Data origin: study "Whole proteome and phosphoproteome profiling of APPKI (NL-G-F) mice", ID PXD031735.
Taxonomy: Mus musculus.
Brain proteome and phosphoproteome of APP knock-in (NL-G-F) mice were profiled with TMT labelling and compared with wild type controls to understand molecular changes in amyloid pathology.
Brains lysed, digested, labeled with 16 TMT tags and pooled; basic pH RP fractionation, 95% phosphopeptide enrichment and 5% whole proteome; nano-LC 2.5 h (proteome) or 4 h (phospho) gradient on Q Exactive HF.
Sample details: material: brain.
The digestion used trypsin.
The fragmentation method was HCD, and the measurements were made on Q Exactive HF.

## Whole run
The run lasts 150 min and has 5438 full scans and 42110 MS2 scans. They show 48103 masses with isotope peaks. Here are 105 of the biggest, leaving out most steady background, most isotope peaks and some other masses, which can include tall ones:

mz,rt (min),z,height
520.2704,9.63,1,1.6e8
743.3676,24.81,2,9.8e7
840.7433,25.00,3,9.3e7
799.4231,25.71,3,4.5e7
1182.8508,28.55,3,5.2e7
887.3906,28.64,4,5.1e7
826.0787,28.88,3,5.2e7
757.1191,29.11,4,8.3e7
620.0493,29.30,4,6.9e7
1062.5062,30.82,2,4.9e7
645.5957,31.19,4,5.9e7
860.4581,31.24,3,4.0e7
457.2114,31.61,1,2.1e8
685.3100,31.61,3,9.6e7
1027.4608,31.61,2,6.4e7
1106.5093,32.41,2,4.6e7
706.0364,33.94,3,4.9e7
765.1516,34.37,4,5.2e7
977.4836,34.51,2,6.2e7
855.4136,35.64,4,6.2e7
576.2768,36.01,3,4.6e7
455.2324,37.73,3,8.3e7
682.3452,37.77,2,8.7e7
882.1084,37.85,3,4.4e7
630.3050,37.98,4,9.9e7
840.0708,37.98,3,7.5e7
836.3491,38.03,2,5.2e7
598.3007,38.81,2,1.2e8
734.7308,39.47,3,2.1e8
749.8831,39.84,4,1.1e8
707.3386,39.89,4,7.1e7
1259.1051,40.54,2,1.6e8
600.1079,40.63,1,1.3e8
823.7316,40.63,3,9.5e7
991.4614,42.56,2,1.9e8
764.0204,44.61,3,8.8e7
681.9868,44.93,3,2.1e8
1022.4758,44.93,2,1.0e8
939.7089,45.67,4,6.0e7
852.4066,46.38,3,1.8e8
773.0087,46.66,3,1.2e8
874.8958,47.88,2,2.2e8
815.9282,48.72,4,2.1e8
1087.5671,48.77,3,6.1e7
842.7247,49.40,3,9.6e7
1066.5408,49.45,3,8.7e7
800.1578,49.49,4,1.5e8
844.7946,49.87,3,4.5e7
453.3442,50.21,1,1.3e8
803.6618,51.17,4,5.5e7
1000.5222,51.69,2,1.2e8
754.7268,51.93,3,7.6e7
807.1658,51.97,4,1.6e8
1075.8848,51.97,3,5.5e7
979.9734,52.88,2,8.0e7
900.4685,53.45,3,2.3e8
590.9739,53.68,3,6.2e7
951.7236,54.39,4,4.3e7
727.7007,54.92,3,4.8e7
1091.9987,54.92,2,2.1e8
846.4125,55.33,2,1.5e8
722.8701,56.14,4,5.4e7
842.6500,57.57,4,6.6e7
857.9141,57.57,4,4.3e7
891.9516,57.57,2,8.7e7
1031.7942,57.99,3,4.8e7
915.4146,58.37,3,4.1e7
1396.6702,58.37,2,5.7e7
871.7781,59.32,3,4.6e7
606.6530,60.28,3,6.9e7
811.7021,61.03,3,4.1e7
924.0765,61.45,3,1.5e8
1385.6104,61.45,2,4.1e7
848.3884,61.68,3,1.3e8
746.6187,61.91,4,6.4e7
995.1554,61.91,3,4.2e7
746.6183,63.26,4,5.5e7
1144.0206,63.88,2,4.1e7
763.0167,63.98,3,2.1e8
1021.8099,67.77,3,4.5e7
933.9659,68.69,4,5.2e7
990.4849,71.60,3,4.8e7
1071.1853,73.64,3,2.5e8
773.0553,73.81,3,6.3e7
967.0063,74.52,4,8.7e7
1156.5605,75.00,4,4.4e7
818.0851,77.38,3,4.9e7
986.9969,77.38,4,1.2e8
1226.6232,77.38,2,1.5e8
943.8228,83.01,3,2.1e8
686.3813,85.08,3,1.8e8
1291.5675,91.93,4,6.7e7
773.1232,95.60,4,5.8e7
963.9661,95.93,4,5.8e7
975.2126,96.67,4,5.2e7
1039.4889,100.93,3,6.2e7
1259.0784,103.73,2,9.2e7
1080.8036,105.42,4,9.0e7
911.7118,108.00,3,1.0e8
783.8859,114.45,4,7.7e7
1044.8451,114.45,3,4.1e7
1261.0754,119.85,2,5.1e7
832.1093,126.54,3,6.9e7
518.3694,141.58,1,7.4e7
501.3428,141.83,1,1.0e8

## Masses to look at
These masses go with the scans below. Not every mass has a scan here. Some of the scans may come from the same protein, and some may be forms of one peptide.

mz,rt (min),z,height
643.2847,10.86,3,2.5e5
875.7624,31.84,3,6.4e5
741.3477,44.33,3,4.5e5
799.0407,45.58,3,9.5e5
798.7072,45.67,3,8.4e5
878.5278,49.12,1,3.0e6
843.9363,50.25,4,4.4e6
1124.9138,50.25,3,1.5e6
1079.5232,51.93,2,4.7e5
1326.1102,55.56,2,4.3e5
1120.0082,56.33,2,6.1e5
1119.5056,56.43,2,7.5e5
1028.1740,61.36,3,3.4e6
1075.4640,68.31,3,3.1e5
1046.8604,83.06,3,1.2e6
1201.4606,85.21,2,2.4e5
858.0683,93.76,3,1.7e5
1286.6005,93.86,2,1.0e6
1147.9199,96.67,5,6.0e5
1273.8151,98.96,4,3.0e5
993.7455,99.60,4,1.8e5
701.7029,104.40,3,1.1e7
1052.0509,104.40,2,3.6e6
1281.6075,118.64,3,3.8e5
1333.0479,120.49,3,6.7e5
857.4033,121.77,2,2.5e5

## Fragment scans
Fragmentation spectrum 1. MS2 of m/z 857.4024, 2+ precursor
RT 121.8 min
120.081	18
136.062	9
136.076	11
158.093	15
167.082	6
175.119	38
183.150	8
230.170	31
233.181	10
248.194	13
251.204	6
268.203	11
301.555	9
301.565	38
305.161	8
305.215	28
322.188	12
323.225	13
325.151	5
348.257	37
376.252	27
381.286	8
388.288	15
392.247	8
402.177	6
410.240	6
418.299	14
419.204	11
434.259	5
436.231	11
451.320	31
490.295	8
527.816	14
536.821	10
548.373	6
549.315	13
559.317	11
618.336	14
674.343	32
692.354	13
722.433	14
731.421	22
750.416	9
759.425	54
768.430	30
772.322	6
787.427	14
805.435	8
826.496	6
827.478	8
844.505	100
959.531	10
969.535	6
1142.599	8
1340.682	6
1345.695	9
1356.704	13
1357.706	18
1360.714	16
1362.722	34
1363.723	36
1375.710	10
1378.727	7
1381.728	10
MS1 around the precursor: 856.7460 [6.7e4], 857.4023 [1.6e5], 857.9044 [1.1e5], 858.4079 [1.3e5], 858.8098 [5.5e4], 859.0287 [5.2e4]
Proposed peptide: [TMTpro]-ANS[Phospho]DIIS[Phospho]LNFR (near certain)
Fragment ions:
120.08	imm F
158.09	y1-NH3
175.12	y1
305.16	y2-NH3
305.22	cleaved tag
322.19	y2
348.26	a1
376.25	b1
419.20	y3-NH3
436.23	y3
490.30	b2
549.32	y4
559.32	b3-H3PO4
618.34	y5-H3PO4
674.34	b4-H3PO4
731.42	y6-H3PO4
772.32	b4
787.43	b5-H3PO4
844.51	y7-H3PO4
959.53	y8-H3PO4

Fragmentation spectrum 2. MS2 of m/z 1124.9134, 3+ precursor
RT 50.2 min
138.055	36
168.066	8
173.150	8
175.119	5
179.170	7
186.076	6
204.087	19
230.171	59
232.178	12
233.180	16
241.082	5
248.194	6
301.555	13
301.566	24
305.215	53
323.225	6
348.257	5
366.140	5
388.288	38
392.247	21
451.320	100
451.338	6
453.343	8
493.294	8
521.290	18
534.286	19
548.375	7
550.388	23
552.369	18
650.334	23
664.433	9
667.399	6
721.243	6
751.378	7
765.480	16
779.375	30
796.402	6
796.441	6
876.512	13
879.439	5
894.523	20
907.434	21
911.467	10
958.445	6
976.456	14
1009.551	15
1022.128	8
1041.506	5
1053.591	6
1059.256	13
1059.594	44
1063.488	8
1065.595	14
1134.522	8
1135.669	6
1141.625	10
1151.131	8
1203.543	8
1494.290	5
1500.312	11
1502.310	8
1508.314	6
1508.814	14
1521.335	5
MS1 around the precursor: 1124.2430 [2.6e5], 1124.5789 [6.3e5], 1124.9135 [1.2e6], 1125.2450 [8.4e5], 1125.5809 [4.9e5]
Proposed peptide: [TMTpro]-SEEEQS[Phospho]SAS[Phospho]VK[TMTpro]K[TMTpro]DETNVK[TMTpro] with an M+1 precursor (likely) / [TMTpro]-SEEEQSS[Phospho]AS[Phospho]VK[TMTpro]K[TMTpro]DETNVK[TMTpro] with an M+1 precursor (long shot)
Fragment ions (first sequence):
305.22	cleaved tag
392.25	b1
451.32	y1
493.29	a2
521.29	b2
550.39	y2
650.33	b3
664.43	y3
751.38	a4
765.48	y4
779.38	b4
876.51	y5-H2O
879.44	a5
894.52	y5
907.43	b5
976.46	b6-H3PO4
1009.55	y6
1063.49	b7-H3PO4
1134.52	b8-H3PO4

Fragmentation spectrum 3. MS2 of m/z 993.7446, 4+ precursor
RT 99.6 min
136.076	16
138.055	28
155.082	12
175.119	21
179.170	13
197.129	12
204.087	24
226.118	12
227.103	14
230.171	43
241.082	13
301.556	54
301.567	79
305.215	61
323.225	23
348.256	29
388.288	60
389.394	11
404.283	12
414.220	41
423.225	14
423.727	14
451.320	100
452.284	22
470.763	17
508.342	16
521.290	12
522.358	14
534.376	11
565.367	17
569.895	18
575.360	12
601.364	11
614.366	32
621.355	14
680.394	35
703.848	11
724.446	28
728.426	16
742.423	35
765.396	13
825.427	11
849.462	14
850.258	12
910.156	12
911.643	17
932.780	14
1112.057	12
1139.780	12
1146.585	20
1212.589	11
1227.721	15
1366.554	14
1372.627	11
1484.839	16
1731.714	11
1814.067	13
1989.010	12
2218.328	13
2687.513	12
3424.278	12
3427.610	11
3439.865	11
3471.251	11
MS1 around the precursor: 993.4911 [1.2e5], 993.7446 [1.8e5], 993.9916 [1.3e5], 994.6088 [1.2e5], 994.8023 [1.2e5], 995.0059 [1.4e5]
Proposed peptide: [TMTpro]-FIDK[TMTpro]DQQPS[Phospho]GS[Phospho]EGEDDDAEAALK[TMTpro]K[TMTpro] with an M+2 precursor (very likely)
Fragment ions:
305.22	cleaved tag
451.32	y1
452.28	b1
534.38	y4²⁺
565.37	b2
569.90	y5²⁺
614.37	b5²⁺
680.39	b3
742.42	b7²⁺
1227.72	b5

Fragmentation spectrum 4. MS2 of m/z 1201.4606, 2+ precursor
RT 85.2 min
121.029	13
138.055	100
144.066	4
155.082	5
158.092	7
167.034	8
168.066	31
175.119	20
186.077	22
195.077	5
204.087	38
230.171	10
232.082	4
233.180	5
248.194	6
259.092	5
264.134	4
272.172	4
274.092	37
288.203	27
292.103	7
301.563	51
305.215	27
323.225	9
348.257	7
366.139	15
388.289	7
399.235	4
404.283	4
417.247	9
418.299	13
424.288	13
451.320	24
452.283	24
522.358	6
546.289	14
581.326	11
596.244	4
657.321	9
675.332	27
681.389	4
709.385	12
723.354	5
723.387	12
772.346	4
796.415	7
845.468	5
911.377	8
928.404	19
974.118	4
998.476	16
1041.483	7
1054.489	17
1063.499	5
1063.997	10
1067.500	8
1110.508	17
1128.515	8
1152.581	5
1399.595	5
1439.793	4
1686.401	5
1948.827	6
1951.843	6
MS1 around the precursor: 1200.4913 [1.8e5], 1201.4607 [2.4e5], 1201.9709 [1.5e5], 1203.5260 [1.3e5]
Proposed peptide: [TMTpro]-FEQSSDS[Phospho]IS[Phospho]S[Phospho]DEEELR (very likely)
Fragment ions:
158.09	y1-NH3
175.12	y1
288.20	y2
305.22	cleaved tag
399.24	y3-H2O
417.25	y3
424.29	a1
452.28	b1
546.29	y4
581.33	b2
657.32	y5-H2O
675.33	y5
681.39	a3
709.39	b3
772.35	y6-H2O
796.42	b4
998.48	b6
1067.50	b7-H3PO4

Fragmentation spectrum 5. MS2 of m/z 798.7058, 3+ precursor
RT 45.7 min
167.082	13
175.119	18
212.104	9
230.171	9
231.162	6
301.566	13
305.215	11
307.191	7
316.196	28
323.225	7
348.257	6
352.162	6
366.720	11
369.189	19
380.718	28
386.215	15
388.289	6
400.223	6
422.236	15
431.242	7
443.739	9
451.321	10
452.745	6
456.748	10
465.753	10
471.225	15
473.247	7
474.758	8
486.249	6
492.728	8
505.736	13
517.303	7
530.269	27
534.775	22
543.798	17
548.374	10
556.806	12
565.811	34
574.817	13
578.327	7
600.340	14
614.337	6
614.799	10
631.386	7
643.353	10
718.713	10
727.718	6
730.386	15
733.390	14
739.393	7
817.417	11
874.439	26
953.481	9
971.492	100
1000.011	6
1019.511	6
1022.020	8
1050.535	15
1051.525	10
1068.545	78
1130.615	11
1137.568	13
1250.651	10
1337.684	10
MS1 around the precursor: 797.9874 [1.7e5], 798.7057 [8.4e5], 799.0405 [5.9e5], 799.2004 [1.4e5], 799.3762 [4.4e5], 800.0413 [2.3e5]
Proposed peptide: [TMTpro]-RTS[Phospho]ETSIS[Phospho]PPGSSIGSPNR (likely) / [TMTpro]-RT[Phospho]SETSIS[Phospho]PPGSSIGSPNR (long shot)
Fragment ions (first sequence):
175.12	y1
212.10	internal-PN
231.16	b1²⁺
305.22	cleaved tag
316.20	b3-H3PO4²⁺
369.19	y3-NH3
380.72	b4-H3PO4²⁺
386.22	y3
431.24	b5-H3PO4²⁺
471.23	b5-H2O²⁺
473.25	y4
474.76	b6-H3PO4²⁺
486.25	y10²⁺
530.27	y5
534.78	y11²⁺
614.80	b8-H3PO4²⁺
631.39	b3-H3PO4
643.35	y6
730.39	y7
817.42	y8
874.44	y9
953.48	y10-H2O
971.49	y10
1050.54	y11-H2O
1051.53	y11-NH3
1068.55	y11
1137.57	y12-H3PO4
1250.65	y13-H3PO4
1337.68	y14-H3PO4

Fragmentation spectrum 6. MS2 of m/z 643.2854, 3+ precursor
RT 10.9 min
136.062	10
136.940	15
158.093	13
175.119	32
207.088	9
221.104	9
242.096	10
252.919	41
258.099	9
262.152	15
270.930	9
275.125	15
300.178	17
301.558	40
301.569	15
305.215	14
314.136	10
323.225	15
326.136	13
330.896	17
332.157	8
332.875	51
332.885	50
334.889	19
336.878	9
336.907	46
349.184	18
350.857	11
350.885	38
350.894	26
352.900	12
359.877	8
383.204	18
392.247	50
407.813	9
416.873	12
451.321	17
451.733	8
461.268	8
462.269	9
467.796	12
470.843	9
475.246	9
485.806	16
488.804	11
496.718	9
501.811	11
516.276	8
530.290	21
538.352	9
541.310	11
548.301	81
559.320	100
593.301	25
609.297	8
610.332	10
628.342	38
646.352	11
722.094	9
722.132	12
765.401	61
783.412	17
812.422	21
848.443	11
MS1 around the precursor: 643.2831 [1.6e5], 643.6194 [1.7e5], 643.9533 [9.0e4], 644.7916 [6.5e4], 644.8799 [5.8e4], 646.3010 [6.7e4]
Proposed peptide: [TMTpro]-SSS[Phospho]PGQHHS[Phospho]PLSSR (likely) / [TMTpro]-SS[Phospho]SPGQHHS[Phospho]PLSSR (long shot)
Fragment ions (first sequence):
158.09	y1-NH3
175.12	y1
262.15	y2
305.22	cleaved tag
332.16	y3-NH3
349.18	y3
383.20	y7-H3PO4²⁺
392.25	b1
451.73	y8-H3PO4²⁺
461.27	b2-H2O
462.27	y4
541.31	y5-H2O
548.30	b3-H3PO4
559.32	y5
628.34	y6-H3PO4
765.40	y7-H3PO4

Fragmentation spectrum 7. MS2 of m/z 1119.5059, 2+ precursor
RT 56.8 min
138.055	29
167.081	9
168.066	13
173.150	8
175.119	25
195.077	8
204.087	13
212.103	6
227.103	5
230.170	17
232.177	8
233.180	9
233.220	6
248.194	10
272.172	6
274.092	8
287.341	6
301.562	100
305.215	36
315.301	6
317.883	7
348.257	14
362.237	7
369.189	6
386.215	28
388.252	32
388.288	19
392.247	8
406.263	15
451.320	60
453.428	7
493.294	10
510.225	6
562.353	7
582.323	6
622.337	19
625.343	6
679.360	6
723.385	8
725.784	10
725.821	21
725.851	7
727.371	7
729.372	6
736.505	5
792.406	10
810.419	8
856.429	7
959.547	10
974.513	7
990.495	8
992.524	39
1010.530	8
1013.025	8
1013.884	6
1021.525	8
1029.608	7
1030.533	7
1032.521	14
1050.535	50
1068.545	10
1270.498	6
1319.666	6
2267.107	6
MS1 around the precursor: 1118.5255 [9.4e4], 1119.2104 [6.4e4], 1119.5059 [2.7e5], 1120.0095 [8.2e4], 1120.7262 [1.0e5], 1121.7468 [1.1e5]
Proposed peptide: [TMTpro]-TSETSIS[Phospho]PPGSSIGS[Phospho]PNR (very likely)
Fragment ions:
175.12	y1
305.22	cleaved tag
369.19	y3-NH3
386.22	y3
406.26	b1
493.29	b2
622.34	b3
625.34	y6-H3PO4
723.39	b4
792.41	b5-H2O
810.42	b5
856.43	y9-H3PO4
992.52	b7-H3PO4
1050.54	y11-H3PO4

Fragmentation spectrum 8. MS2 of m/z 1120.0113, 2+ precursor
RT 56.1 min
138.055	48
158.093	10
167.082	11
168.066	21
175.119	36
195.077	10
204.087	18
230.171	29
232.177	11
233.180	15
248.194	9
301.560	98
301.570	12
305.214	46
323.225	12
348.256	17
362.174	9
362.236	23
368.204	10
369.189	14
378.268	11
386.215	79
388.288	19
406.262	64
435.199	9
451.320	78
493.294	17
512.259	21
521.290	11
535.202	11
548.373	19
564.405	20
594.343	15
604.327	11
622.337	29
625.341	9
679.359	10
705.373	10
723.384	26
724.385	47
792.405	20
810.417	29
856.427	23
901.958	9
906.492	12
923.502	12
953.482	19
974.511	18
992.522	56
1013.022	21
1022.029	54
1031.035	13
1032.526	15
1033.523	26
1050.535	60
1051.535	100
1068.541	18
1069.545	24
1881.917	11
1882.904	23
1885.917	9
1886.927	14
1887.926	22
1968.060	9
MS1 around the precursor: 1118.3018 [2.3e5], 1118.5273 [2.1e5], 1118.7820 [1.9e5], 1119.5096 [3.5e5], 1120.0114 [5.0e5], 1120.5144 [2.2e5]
Proposed peptide: [TMTpro]-TSETSIS[Phospho]PPGSSIGS[Phospho]PNR with an M+1 precursor (near certain)
Fragment ions:
158.09	y1-NH3
175.12	y1
305.21	cleaved tag
368.20	y3-H2O
369.19	y3-NH3
378.27	a1
386.22	y3
406.26	b1
493.29	b2
512.26	y5-H3PO4
535.20	y4-H2O
594.34	a3
604.33	b3-H2O
622.34	b3
625.34	y6-H3PO4
705.37	b4-H2O
723.38	b4
724.39	b4 13C
792.41	b5-H2O
810.42	b5
856.43	y9-H3PO4
923.50	b6
953.48	y10-H3PO4
992.52	b7-H3PO4
1050.54	y11-H3PO4
1051.54	y11-H3PO4 13C

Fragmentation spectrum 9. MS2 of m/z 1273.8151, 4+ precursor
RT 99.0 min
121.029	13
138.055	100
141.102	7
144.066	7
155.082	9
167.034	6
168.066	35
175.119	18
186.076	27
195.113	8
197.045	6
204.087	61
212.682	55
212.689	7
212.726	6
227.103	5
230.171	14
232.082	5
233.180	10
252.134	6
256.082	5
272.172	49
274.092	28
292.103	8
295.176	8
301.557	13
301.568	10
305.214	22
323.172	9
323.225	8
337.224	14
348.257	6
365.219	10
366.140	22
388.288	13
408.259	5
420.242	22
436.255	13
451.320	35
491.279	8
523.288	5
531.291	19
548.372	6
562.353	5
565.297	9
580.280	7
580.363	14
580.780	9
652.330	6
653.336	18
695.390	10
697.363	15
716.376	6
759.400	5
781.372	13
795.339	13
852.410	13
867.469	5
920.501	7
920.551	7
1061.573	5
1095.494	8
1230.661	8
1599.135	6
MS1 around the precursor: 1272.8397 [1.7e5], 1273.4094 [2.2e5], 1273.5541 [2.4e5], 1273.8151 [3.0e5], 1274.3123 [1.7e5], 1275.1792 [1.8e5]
Proposed peptide: [TMTpro]-MESEAGADDS[Phospho]AEEGDLLDDDDNEDRGDDQLELK[TMTpro]DDEK[TMTpro] with an M+1 precursor (likely) / [TMTpro]-MESEAGADDS[Phospho]AEEGDLLDDDDN[Deamidated]EDRGDDQLELK[TMTpro]DDEK[TMTpro] (long shot)
Fragment ions (first sequence):
305.21	cleaved tag
408.26	a1
436.26	b1
451.32	y1
562.35	y2-H2O
565.30	b2
580.36	y2
652.33	b3
653.34	b3 13C
695.39	y3
781.37	b4
852.41	b5
1095.49	b8

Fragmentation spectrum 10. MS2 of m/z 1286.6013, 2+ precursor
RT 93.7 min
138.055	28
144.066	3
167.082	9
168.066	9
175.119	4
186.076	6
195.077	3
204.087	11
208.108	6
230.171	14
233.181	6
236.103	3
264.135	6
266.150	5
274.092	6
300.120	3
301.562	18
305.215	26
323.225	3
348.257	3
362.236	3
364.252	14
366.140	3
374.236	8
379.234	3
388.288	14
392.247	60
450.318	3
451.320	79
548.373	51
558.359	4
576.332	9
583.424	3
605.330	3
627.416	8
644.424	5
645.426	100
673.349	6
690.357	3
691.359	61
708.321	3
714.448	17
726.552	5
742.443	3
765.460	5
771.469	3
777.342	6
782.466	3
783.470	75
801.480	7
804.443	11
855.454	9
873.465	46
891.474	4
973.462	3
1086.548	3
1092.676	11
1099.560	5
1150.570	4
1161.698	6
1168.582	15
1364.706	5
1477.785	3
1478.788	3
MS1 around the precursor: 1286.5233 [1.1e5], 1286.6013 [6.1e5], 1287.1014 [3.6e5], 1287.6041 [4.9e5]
Proposed peptide: [TMTpro]-SPSDLS[Phospho]PES[Phospho]PVLSS[Phospho]PPK[TMTpro] (very likely)
Fragment ions:
300.12	internal-PSD
305.22	cleaved tag
364.25	a1
392.25	b1
451.32	y1
548.37	y2
576.33	b3
627.42	y3-H2O
645.43	y3
673.35	b4-H2O
691.36	b4
714.45	y4-H3PO4
801.48	y5-H3PO4
804.44	b5
873.47	b6-H3PO4
1099.56	b8-H3PO4

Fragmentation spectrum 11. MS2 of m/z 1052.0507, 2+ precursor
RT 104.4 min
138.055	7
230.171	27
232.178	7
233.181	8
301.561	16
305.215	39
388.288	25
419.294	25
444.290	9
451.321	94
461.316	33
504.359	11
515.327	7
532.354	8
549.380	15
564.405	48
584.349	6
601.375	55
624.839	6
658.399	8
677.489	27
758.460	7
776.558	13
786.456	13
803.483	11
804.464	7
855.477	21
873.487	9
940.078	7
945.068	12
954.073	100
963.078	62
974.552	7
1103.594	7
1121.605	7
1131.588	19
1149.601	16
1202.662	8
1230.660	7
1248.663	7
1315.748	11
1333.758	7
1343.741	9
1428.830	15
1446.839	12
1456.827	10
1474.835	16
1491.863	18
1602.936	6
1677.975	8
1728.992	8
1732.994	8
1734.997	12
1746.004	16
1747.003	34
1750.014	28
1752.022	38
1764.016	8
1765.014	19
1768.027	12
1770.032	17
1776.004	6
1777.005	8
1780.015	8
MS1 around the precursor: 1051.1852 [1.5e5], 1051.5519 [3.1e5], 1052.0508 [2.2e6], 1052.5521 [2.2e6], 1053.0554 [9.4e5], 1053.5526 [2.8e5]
Proposed peptide: [TMTpro]-RAS[Phospho]GQS[Phospho]FEVILK[TMTpro] (near certain)
Fragment ions:
305.22	cleaved tag
451.32	y1
461.32	b1
504.36	a2
515.33	b2-NH3
532.35	b2
564.41	y2
601.38	b3-H3PO4
658.40	b4-H3PO4
677.49	y3
776.56	y4
786.46	b5-H3PO4

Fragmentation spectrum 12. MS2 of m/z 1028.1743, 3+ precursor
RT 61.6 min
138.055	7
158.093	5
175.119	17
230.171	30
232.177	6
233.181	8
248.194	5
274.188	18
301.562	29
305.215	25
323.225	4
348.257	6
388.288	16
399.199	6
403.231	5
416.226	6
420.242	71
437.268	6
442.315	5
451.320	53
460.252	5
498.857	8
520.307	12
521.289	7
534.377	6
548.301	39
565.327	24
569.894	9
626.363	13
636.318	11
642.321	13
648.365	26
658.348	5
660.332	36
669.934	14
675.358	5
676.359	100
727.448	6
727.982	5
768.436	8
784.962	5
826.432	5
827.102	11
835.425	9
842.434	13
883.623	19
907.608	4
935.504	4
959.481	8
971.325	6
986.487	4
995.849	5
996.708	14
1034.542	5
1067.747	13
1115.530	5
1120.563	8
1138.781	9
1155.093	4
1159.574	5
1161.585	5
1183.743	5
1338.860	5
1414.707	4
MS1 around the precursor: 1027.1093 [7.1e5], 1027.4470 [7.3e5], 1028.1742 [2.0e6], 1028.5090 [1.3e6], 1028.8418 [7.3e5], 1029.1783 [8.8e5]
Proposed peptide: [TMTpro]-DQQPSGS[Phospho]EGEDDDAEAALK[TMTpro]K[TMTpro] (likely) / [TMTpro]-DQQPS[Phospho]GSEGEDDDAEAALK[TMTpro]K[TMTpro] (long shot)
Fragment ions (first sequence):
305.22	cleaved tag
420.24	b1
442.32	y2²⁺
451.32	y1
498.86	y3²⁺
520.31	a2
534.38	y4²⁺
548.30	b2
569.89	y5²⁺
648.37	a3
658.35	b3-H2O
669.93	y7²⁺
676.36	b3
727.45	y8²⁺
784.96	y9²⁺
842.43	b5-H2O
883.62	y2
935.50	y12²⁺
986.49	b7-H3PO4
996.71	y3
1034.54	y14-H3PO4²⁺
1067.75	y4
1115.53	b8-H3PO4
1138.78	y5
1155.09	y17-H3PO4²⁺
1338.86	y7

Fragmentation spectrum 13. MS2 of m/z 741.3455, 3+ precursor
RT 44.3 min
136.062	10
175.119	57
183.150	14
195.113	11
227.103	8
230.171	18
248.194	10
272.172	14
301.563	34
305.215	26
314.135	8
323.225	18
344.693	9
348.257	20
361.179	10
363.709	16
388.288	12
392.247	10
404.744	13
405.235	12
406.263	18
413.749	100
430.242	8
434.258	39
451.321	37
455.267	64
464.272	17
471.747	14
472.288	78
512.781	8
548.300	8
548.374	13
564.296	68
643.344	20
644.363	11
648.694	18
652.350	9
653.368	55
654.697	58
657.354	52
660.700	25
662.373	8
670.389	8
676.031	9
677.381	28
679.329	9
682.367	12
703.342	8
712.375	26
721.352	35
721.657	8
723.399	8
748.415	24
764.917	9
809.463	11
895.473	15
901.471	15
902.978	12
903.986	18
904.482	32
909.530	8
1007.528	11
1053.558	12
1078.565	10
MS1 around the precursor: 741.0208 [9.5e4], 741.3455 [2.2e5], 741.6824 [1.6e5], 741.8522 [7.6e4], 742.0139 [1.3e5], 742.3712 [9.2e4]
Proposed peptide: [TMTpro]-ET[Phospho]APPS[Phospho]PAT[Phospho]LERRPR (long shot)
Fragment ions:
175.12	y1
272.17	y2
305.22	cleaved tag
404.74	y6-H2O²⁺
405.24	y6-NH3²⁺
406.26	a1
413.75	y6²⁺
434.26	b1
455.27	y7-H3PO4²⁺
809.46	y6-NH3
909.53	y7-H3PO4
1007.53	y7
1078.57	y8

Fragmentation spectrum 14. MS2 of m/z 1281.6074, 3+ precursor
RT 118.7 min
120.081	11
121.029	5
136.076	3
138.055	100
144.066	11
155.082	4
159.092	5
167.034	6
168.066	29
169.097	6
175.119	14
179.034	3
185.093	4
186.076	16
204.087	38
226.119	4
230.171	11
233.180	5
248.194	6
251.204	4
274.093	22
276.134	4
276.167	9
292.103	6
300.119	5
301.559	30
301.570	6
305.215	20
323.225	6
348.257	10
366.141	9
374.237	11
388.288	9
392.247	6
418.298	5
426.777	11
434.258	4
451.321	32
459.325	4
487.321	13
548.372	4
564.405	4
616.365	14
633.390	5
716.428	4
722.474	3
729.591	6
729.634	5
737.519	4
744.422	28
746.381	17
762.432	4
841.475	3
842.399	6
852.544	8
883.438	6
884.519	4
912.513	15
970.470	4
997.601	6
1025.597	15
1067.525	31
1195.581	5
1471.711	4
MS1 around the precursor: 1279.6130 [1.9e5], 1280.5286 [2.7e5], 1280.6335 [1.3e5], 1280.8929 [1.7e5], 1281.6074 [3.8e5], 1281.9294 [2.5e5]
Proposed peptide: [TMTpro]-S[Phospho]IEQPALPSDWSEQNSAFFQQPSHGGNLETR with an M+1 precursor (very likely)
Fragment ions:
120.08	imm F
159.09	imm W
175.12	y1
276.17	y2
300.12	internal-PSD
305.22	cleaved tag
487.32	b2-H3PO4
616.37	b3-H3PO4
744.42	b4-H3PO4
746.38	y7
841.48	b5-H3PO4
842.40	b4
883.44	y8
912.51	b6-H3PO4
970.47	y9
1025.60	b7-H3PO4
1067.53	y10
1195.58	y11

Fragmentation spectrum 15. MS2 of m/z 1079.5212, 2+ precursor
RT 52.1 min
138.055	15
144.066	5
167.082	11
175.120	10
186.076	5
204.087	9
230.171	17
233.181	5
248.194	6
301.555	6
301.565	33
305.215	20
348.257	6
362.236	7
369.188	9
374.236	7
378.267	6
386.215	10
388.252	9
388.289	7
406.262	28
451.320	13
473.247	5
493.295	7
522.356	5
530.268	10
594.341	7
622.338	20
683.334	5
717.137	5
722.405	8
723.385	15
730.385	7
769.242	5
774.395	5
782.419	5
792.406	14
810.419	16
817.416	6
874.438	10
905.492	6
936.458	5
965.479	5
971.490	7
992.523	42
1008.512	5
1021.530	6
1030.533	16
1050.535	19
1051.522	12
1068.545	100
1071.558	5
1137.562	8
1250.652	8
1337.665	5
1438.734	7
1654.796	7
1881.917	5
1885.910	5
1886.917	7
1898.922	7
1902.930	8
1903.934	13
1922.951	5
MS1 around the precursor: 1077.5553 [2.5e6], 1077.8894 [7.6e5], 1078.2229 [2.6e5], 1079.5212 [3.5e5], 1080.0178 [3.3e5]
Relative to scan 7, the neutral mass is about 79.97 Da lighter. Shared peaks include scan 7's b1, b2, b3, b4, b5, y1 and y3.
Proposed peptide: [TMTpro]-TSETSIS[Phospho]PPGSSIGSPNR (near certain)
Fragment ions:
175.12	y1
305.22	cleaved tag
369.19	y3-NH3
378.27	a1
386.22	y3
406.26	b1
473.25	y4
493.30	b2
530.27	y5
594.34	a3
622.34	b3
723.39	b4
730.39	y7
782.42	a5
792.41	b5-H2O
810.42	b5
817.42	y8
874.44	y9
905.49	b6-H2O
971.49	y10
992.52	b7-H3PO4
1030.53	parent-H3PO4²⁺
1050.54	y11-H2O
1051.52	y11-NH3
1068.55	y11
1137.56	y12-H3PO4
1250.65	y13-H3PO4
1438.73	y15-H3PO4
1654.80	y17-H3PO4

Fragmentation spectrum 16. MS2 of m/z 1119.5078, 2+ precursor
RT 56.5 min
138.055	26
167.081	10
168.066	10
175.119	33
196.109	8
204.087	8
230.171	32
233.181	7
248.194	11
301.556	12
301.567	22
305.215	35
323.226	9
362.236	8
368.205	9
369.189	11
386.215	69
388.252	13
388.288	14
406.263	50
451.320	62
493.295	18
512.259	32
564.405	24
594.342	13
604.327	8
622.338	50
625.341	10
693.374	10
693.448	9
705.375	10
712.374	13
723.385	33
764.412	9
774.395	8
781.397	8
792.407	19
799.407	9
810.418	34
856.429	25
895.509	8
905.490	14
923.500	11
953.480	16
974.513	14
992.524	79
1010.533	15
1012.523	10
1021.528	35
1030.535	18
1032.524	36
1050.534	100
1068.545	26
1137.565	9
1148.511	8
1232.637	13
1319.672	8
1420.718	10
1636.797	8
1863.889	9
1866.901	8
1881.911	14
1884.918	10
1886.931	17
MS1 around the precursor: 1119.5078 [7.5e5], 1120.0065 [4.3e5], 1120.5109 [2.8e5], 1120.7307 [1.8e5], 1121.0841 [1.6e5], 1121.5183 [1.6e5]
Same precursor as scan 7 and at about the same time. The peaks in common include scan 7's b1, b2, b3, b4, b5, y1 and y3.
Proposed peptide: [TMTpro]-TSETSIS[Phospho]PPGSSIGS[Phospho]PNR (near certain)
Fragment ions:
175.12	y1
305.22	cleaved tag
368.21	y3-H2O
369.19	y3-NH3
386.22	y3
406.26	b1
493.30	b2
512.26	y5-H3PO4
594.34	a3
604.33	b3-H2O
622.34	b3
625.34	y6-H3PO4
705.38	b4-H2O
712.37	y7-H3PO4
723.39	b4
792.41	b5-H2O
799.41	y8-H3PO4
810.42	b5
856.43	y9-H3PO4
895.51	a6
905.49	b6-H2O
923.50	b6
953.48	y10-H3PO4
992.52	b7-H3PO4
1050.53	y11-H3PO4
1148.51	y11

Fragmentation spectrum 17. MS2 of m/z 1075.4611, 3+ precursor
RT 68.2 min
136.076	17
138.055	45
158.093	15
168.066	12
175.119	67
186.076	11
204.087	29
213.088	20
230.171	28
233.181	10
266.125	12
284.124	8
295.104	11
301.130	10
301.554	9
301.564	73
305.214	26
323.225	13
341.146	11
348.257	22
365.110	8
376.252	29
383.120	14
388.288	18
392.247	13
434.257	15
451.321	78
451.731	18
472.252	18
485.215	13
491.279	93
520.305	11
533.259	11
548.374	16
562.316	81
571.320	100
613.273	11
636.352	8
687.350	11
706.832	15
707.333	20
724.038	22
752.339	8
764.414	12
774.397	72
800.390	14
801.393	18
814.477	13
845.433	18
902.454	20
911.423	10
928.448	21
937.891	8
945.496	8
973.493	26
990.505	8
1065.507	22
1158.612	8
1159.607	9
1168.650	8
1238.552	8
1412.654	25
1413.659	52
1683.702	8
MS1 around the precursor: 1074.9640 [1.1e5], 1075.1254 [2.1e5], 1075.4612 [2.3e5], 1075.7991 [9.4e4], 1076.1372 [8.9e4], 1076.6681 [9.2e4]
Proposed peptide: [TMTpro]-ADAPDAGAQS[Phospho]DSELPSYHQNDVS[Phospho]LDR with an M+2 precursor (toss-up) / [TMTpro]-ADAPDAGAQSDS[Phospho]ELPSYHQNDVS[Phospho]LDR with an M+2 precursor (toss-up)
Fragment ions (first sequence):
136.08	imm Y
158.09	y1-NH3
175.12	y1
213.09	internal-PD
266.13	internal-HQ
284.12	internal-DAP
301.13	internal-YH
305.21	cleaved tag
341.15	internal-PDAG
348.26	a1
376.25	b1
472.25	y4-H3PO4
485.22	internal-PSYH
491.28	b2
533.26	y9-H3PO4²⁺
562.32	b3
571.32	y5-H3PO4
613.27	internal-PSYHQ
706.83	y12-H3PO4²⁺
707.33	y12-H3PO4²⁺ 13C
774.40	b5
800.39	y7-H3PO4
801.39	y7-H3PO4 13C
845.43	b6
902.45	b7
928.45	y8-H3PO4
945.50	a8
973.49	b8
1065.51	y9-H3PO4
1412.65	y12-H3PO4
1413.66	y12-H3PO4 13C

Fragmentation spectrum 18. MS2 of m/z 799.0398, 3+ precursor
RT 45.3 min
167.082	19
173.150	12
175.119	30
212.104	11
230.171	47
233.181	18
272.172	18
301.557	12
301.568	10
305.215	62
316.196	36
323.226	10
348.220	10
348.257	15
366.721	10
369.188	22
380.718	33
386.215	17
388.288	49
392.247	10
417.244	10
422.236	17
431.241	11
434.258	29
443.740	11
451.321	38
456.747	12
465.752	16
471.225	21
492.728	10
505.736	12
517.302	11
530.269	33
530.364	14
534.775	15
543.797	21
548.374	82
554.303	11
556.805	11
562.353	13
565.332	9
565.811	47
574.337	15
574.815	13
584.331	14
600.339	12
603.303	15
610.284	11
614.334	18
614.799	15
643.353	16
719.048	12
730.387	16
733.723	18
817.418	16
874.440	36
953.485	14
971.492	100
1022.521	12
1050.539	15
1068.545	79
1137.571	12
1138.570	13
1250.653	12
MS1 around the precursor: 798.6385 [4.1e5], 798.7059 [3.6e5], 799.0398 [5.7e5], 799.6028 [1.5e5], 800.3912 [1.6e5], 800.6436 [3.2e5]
Proposed peptide: [TMTpro]-RTS[Phospho]ETSIS[Phospho]PPGSSIGSPNR with an M+1 precursor (likely) / [TMTpro]-RT[Phospho]SETSIS[Phospho]PPGSSIGSPNR with an M+1 precursor (long shot)
Fragment ions (first sequence):
175.12	y1
212.10	internal-PN
305.22	cleaved tag
316.20	b3-H3PO4²⁺
369.19	y3-NH3
380.72	b4-H3PO4²⁺
386.22	y3
431.24	b5-H3PO4²⁺
471.23	b5-H2O²⁺
530.27	y5
534.78	y11²⁺
614.80	b8-H3PO4²⁺
643.35	y6
730.39	y7
817.42	y8
874.44	y9
953.49	y10-H2O
971.49	y10
1050.54	y11-H2O
1068.55	y11
1137.57	y12-H3PO4
1138.57	y12-H3PO4 13C
1250.65	y13-H3PO4

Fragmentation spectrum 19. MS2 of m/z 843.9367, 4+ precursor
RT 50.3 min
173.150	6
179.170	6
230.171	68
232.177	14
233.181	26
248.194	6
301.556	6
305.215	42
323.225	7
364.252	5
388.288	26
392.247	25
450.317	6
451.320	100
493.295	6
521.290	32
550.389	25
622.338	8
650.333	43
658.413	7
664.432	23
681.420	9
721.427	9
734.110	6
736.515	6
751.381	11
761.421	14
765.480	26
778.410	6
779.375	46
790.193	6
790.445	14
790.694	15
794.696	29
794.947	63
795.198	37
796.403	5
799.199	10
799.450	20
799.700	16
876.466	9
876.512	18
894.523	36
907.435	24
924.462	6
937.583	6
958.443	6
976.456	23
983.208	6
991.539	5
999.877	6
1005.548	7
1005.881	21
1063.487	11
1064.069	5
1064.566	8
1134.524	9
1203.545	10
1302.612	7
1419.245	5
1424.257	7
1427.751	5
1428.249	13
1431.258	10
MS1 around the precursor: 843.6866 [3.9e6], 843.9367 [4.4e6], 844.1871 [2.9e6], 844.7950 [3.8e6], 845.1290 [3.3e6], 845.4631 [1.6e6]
Proposed peptide: [TMTpro]-SEEEQS[Phospho]SAS[Phospho]VK[TMTpro]K[TMTpro]DETNVK[TMTpro] with an M+1 precursor (toss-up) / [TMTpro]-SEEEQSS[Phospho]AS[Phospho]VK[TMTpro]K[TMTpro]DETNVK[TMTpro] with an M+1 precursor (long shot)
Fragment ions (first sequence):
305.22	cleaved tag
364.25	a1
392.25	b1
451.32	y1
493.30	a2
521.29	b2
550.39	y2
622.34	a3
650.33	b3
658.41	y9³⁺
664.43	y3
721.43	y7²⁺
751.38	a4
765.48	y4
779.38	b4
876.51	y5-H2O
894.52	y5
907.44	b5
937.58	y8²⁺
976.46	b6-H3PO4
991.54	y6-H2O
1063.49	b7-H3PO4
1134.52	b8-H3PO4

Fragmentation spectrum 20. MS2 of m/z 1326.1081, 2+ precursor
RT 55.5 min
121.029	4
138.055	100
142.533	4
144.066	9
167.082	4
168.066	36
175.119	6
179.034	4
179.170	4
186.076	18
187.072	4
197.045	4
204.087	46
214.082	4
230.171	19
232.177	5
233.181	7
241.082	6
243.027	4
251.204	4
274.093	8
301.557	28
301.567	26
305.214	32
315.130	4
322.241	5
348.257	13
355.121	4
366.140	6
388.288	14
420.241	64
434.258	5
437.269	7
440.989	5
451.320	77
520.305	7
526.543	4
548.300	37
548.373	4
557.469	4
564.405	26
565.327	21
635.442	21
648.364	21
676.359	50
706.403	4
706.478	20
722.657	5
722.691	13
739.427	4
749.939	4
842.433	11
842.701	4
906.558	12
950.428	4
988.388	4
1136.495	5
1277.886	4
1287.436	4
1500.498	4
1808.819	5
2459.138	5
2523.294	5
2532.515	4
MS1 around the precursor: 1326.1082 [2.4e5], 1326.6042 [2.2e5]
Proposed peptide: [TMTpro]-DQQPS[Phospho]GSEGEDDDAEAALK[TMTpro] with an M+1 precursor (toss-up) / [TMTpro]-DQQPSGS[Phospho]EGEDDDAEAALK[TMTpro] with an M+1 precursor (long shot)
Fragment ions (first sequence):
305.21	cleaved tag
420.24	b1
451.32	y1
520.31	a2
548.30	b2
564.41	y2
635.44	y3
648.36	a3
676.36	b3
706.48	y4
842.43	b5-H3PO4
906.56	y6

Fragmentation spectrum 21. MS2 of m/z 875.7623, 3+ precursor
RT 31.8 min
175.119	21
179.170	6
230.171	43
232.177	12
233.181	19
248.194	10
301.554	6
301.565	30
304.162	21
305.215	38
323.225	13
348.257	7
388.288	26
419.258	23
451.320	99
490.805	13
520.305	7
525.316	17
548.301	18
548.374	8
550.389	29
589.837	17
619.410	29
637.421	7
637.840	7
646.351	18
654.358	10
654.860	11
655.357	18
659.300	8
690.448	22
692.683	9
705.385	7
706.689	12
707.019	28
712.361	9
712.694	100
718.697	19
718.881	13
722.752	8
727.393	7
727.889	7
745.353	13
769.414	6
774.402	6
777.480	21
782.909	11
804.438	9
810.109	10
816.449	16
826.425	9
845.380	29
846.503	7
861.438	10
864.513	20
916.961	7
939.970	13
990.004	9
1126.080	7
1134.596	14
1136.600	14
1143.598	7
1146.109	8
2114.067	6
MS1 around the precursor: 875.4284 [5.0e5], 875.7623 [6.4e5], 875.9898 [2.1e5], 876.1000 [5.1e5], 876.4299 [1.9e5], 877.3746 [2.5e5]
Proposed peptide: [TMTpro]-NEK[TMTpro]S[Phospho]EEEQSSAS[Phospho]VK[TMTpro] with an M+1 precursor (likely) / [TMTpro]-NEK[TMTpro]S[Phospho]EEEQSS[Phospho]ASVK[TMTpro] with an M+1 precursor (long shot)
Fragment ions (first sequence):
305.22	cleaved tag
419.26	b1
451.32	y1
490.81	b3²⁺
520.31	a2
525.32	b4-H3PO4²⁺
548.30	b2
550.39	y2
589.84	b5-H3PO4²⁺
619.41	y3-H3PO4
654.36	b6-H3PO4²⁺
654.86	b6-H3PO4²⁺ 13C
690.45	y4-H3PO4
718.88	b7-H3PO4²⁺
777.48	y5-H3PO4
782.91	b8-H3PO4²⁺
826.43	b9-H3PO4²⁺
864.51	y6-H3PO4
990.00	y12-H3PO4²⁺

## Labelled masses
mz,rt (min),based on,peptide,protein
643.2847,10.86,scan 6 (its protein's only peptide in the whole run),[TMTpro]-SSS[Phospho]PGQHHS[Phospho]PLSSR (site uncertain),Zc3h13 (rests on one peptide)
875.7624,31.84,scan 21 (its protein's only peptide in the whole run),[TMTpro]-NEK[TMTpro]S[Phospho]EEEQSSAS[Phospho]VK[TMTpro] with an M+1 precursor (site uncertain),Hnrnpc (rests on one peptide)
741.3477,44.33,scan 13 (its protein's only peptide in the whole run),[TMTpro]-ET[Phospho]APPS[Phospho]PAT[Phospho]LERRPR (only a guess),"Uncharacterized protein (Q9CUJ9), if the peptide is right (rests on one peptide)"
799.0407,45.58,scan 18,[TMTpro]-RTS[Phospho]ETSIS[Phospho]PPGSSIGSPNR with an M+1 precursor (site uncertain),Ablim3
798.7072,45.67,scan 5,[TMTpro]-RTS[Phospho]ETSIS[Phospho]PPGSSIGSPNR (site uncertain),Ablim3
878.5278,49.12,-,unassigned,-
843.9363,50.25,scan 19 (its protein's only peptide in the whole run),[TMTpro]-SEEEQS[Phospho]SAS[Phospho]VK[TMTpro]K[TMTpro]DETNVK[TMTpro] with an M+1 precursor (site uncertain),Hnrnpc (rests on one peptide)
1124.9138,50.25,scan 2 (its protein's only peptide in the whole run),[TMTpro]-SEEEQS[Phospho]SAS[Phospho]VK[TMTpro]K[TMTpro]DETNVK[TMTpro] with an M+1 precursor (site uncertain),Hnrnpc (rests on one peptide)
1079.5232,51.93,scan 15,[TMTpro]-TSETSIS[Phospho]PPGSSIGSPNR,Ablim3
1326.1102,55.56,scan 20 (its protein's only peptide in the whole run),[TMTpro]-DQQPS[Phospho]GSEGEDDDAEAALK[TMTpro] with an M+1 precursor (site uncertain),Thumpd1 (rests on one peptide)
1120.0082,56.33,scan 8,[TMTpro]-TSETSIS[Phospho]PPGSSIGS[Phospho]PNR with an M+1 precursor,Ablim3
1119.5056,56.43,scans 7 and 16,[TMTpro]-TSETSIS[Phospho]PPGSSIGS[Phospho]PNR,Ablim3
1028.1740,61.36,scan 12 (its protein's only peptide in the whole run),[TMTpro]-DQQPSGS[Phospho]EGEDDDAEAALK[TMTpro]K[TMTpro] (site uncertain),Thumpd1 (rests on one peptide)
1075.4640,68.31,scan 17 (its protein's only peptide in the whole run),[TMTpro]-ADAPDAGAQS[Phospho]DSELPSYHQNDVS[Phospho]LDR with an M+2 precursor (site uncertain),Gbf1 (rests on one peptide)
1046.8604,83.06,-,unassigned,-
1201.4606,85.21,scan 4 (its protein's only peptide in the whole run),[TMTpro]-FEQSSDS[Phospho]IS[Phospho]S[Phospho]DEEELR,Rundc3b (rests on one peptide)
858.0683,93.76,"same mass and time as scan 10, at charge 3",[TMTpro]-SPSDLS[Phospho]PES[Phospho]PVLSS[Phospho]PPK[TMTpro],Stmn3
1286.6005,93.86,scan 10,[TMTpro]-SPSDLS[Phospho]PES[Phospho]PVLSS[Phospho]PPK[TMTpro],Stmn3
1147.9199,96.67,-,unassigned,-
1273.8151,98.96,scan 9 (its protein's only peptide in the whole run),[TMTpro]-MESEAGADDS[Phospho]AEEGDLLDDDDNEDRGDDQLELK[TMTpro]DDEK[TMTpro] with an M+1 precursor (uncertain),Hnrnpc (rests on one peptide)
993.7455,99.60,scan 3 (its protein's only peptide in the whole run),[TMTpro]-FIDK[TMTpro]DQQPS[Phospho]GS[Phospho]EGEDDDAEAALK[TMTpro]K[TMTpro] with an M+2 precursor,Thumpd1 (rests on one peptide)
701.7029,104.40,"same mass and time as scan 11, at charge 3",[TMTpro]-RAS[Phospho]GQS[Phospho]FEVILK[TMTpro],Stmn3
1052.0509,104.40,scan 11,[TMTpro]-RAS[Phospho]GQS[Phospho]FEVILK[TMTpro],Stmn3
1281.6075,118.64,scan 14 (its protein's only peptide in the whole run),[TMTpro]-S[Phospho]IEQPALPSDWSEQNSAFFQQPSHGGNLETR with an M+1 precursor,Grip1 (rests on one peptide)
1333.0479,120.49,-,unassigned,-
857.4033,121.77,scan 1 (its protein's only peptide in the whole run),[TMTpro]-ANS[Phospho]DIIS[Phospho]LNFR,Fam110b (rests on one peptide)

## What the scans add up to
- Scans 2, 9, 19 and 21: 3 peptides of Heterogeneous nuclear ribonucleoproteins C1/C2 (Hnrnpc, Q9Z204). These scans cover residues 238-295 of its 313 residues.
- Scans 3, 12 and 20: 3 peptides of THUMP domain-containing protein 1 (Thumpd1, Q99J36). These scans cover residues 78-101 of its 350 residues.
- Scans 5, 7, 8, 15, 16 and 18: 2 peptides of Actin-binding LIM protein 3 (Ablim3, Q69ZX8). These scans cover residues 275-293 of its 682 residues.
- Scans 10 and 11: 2 peptides of Stathmin-3 (Stmn3, O70166). These scans cover residues 48-76 of its 180 residues.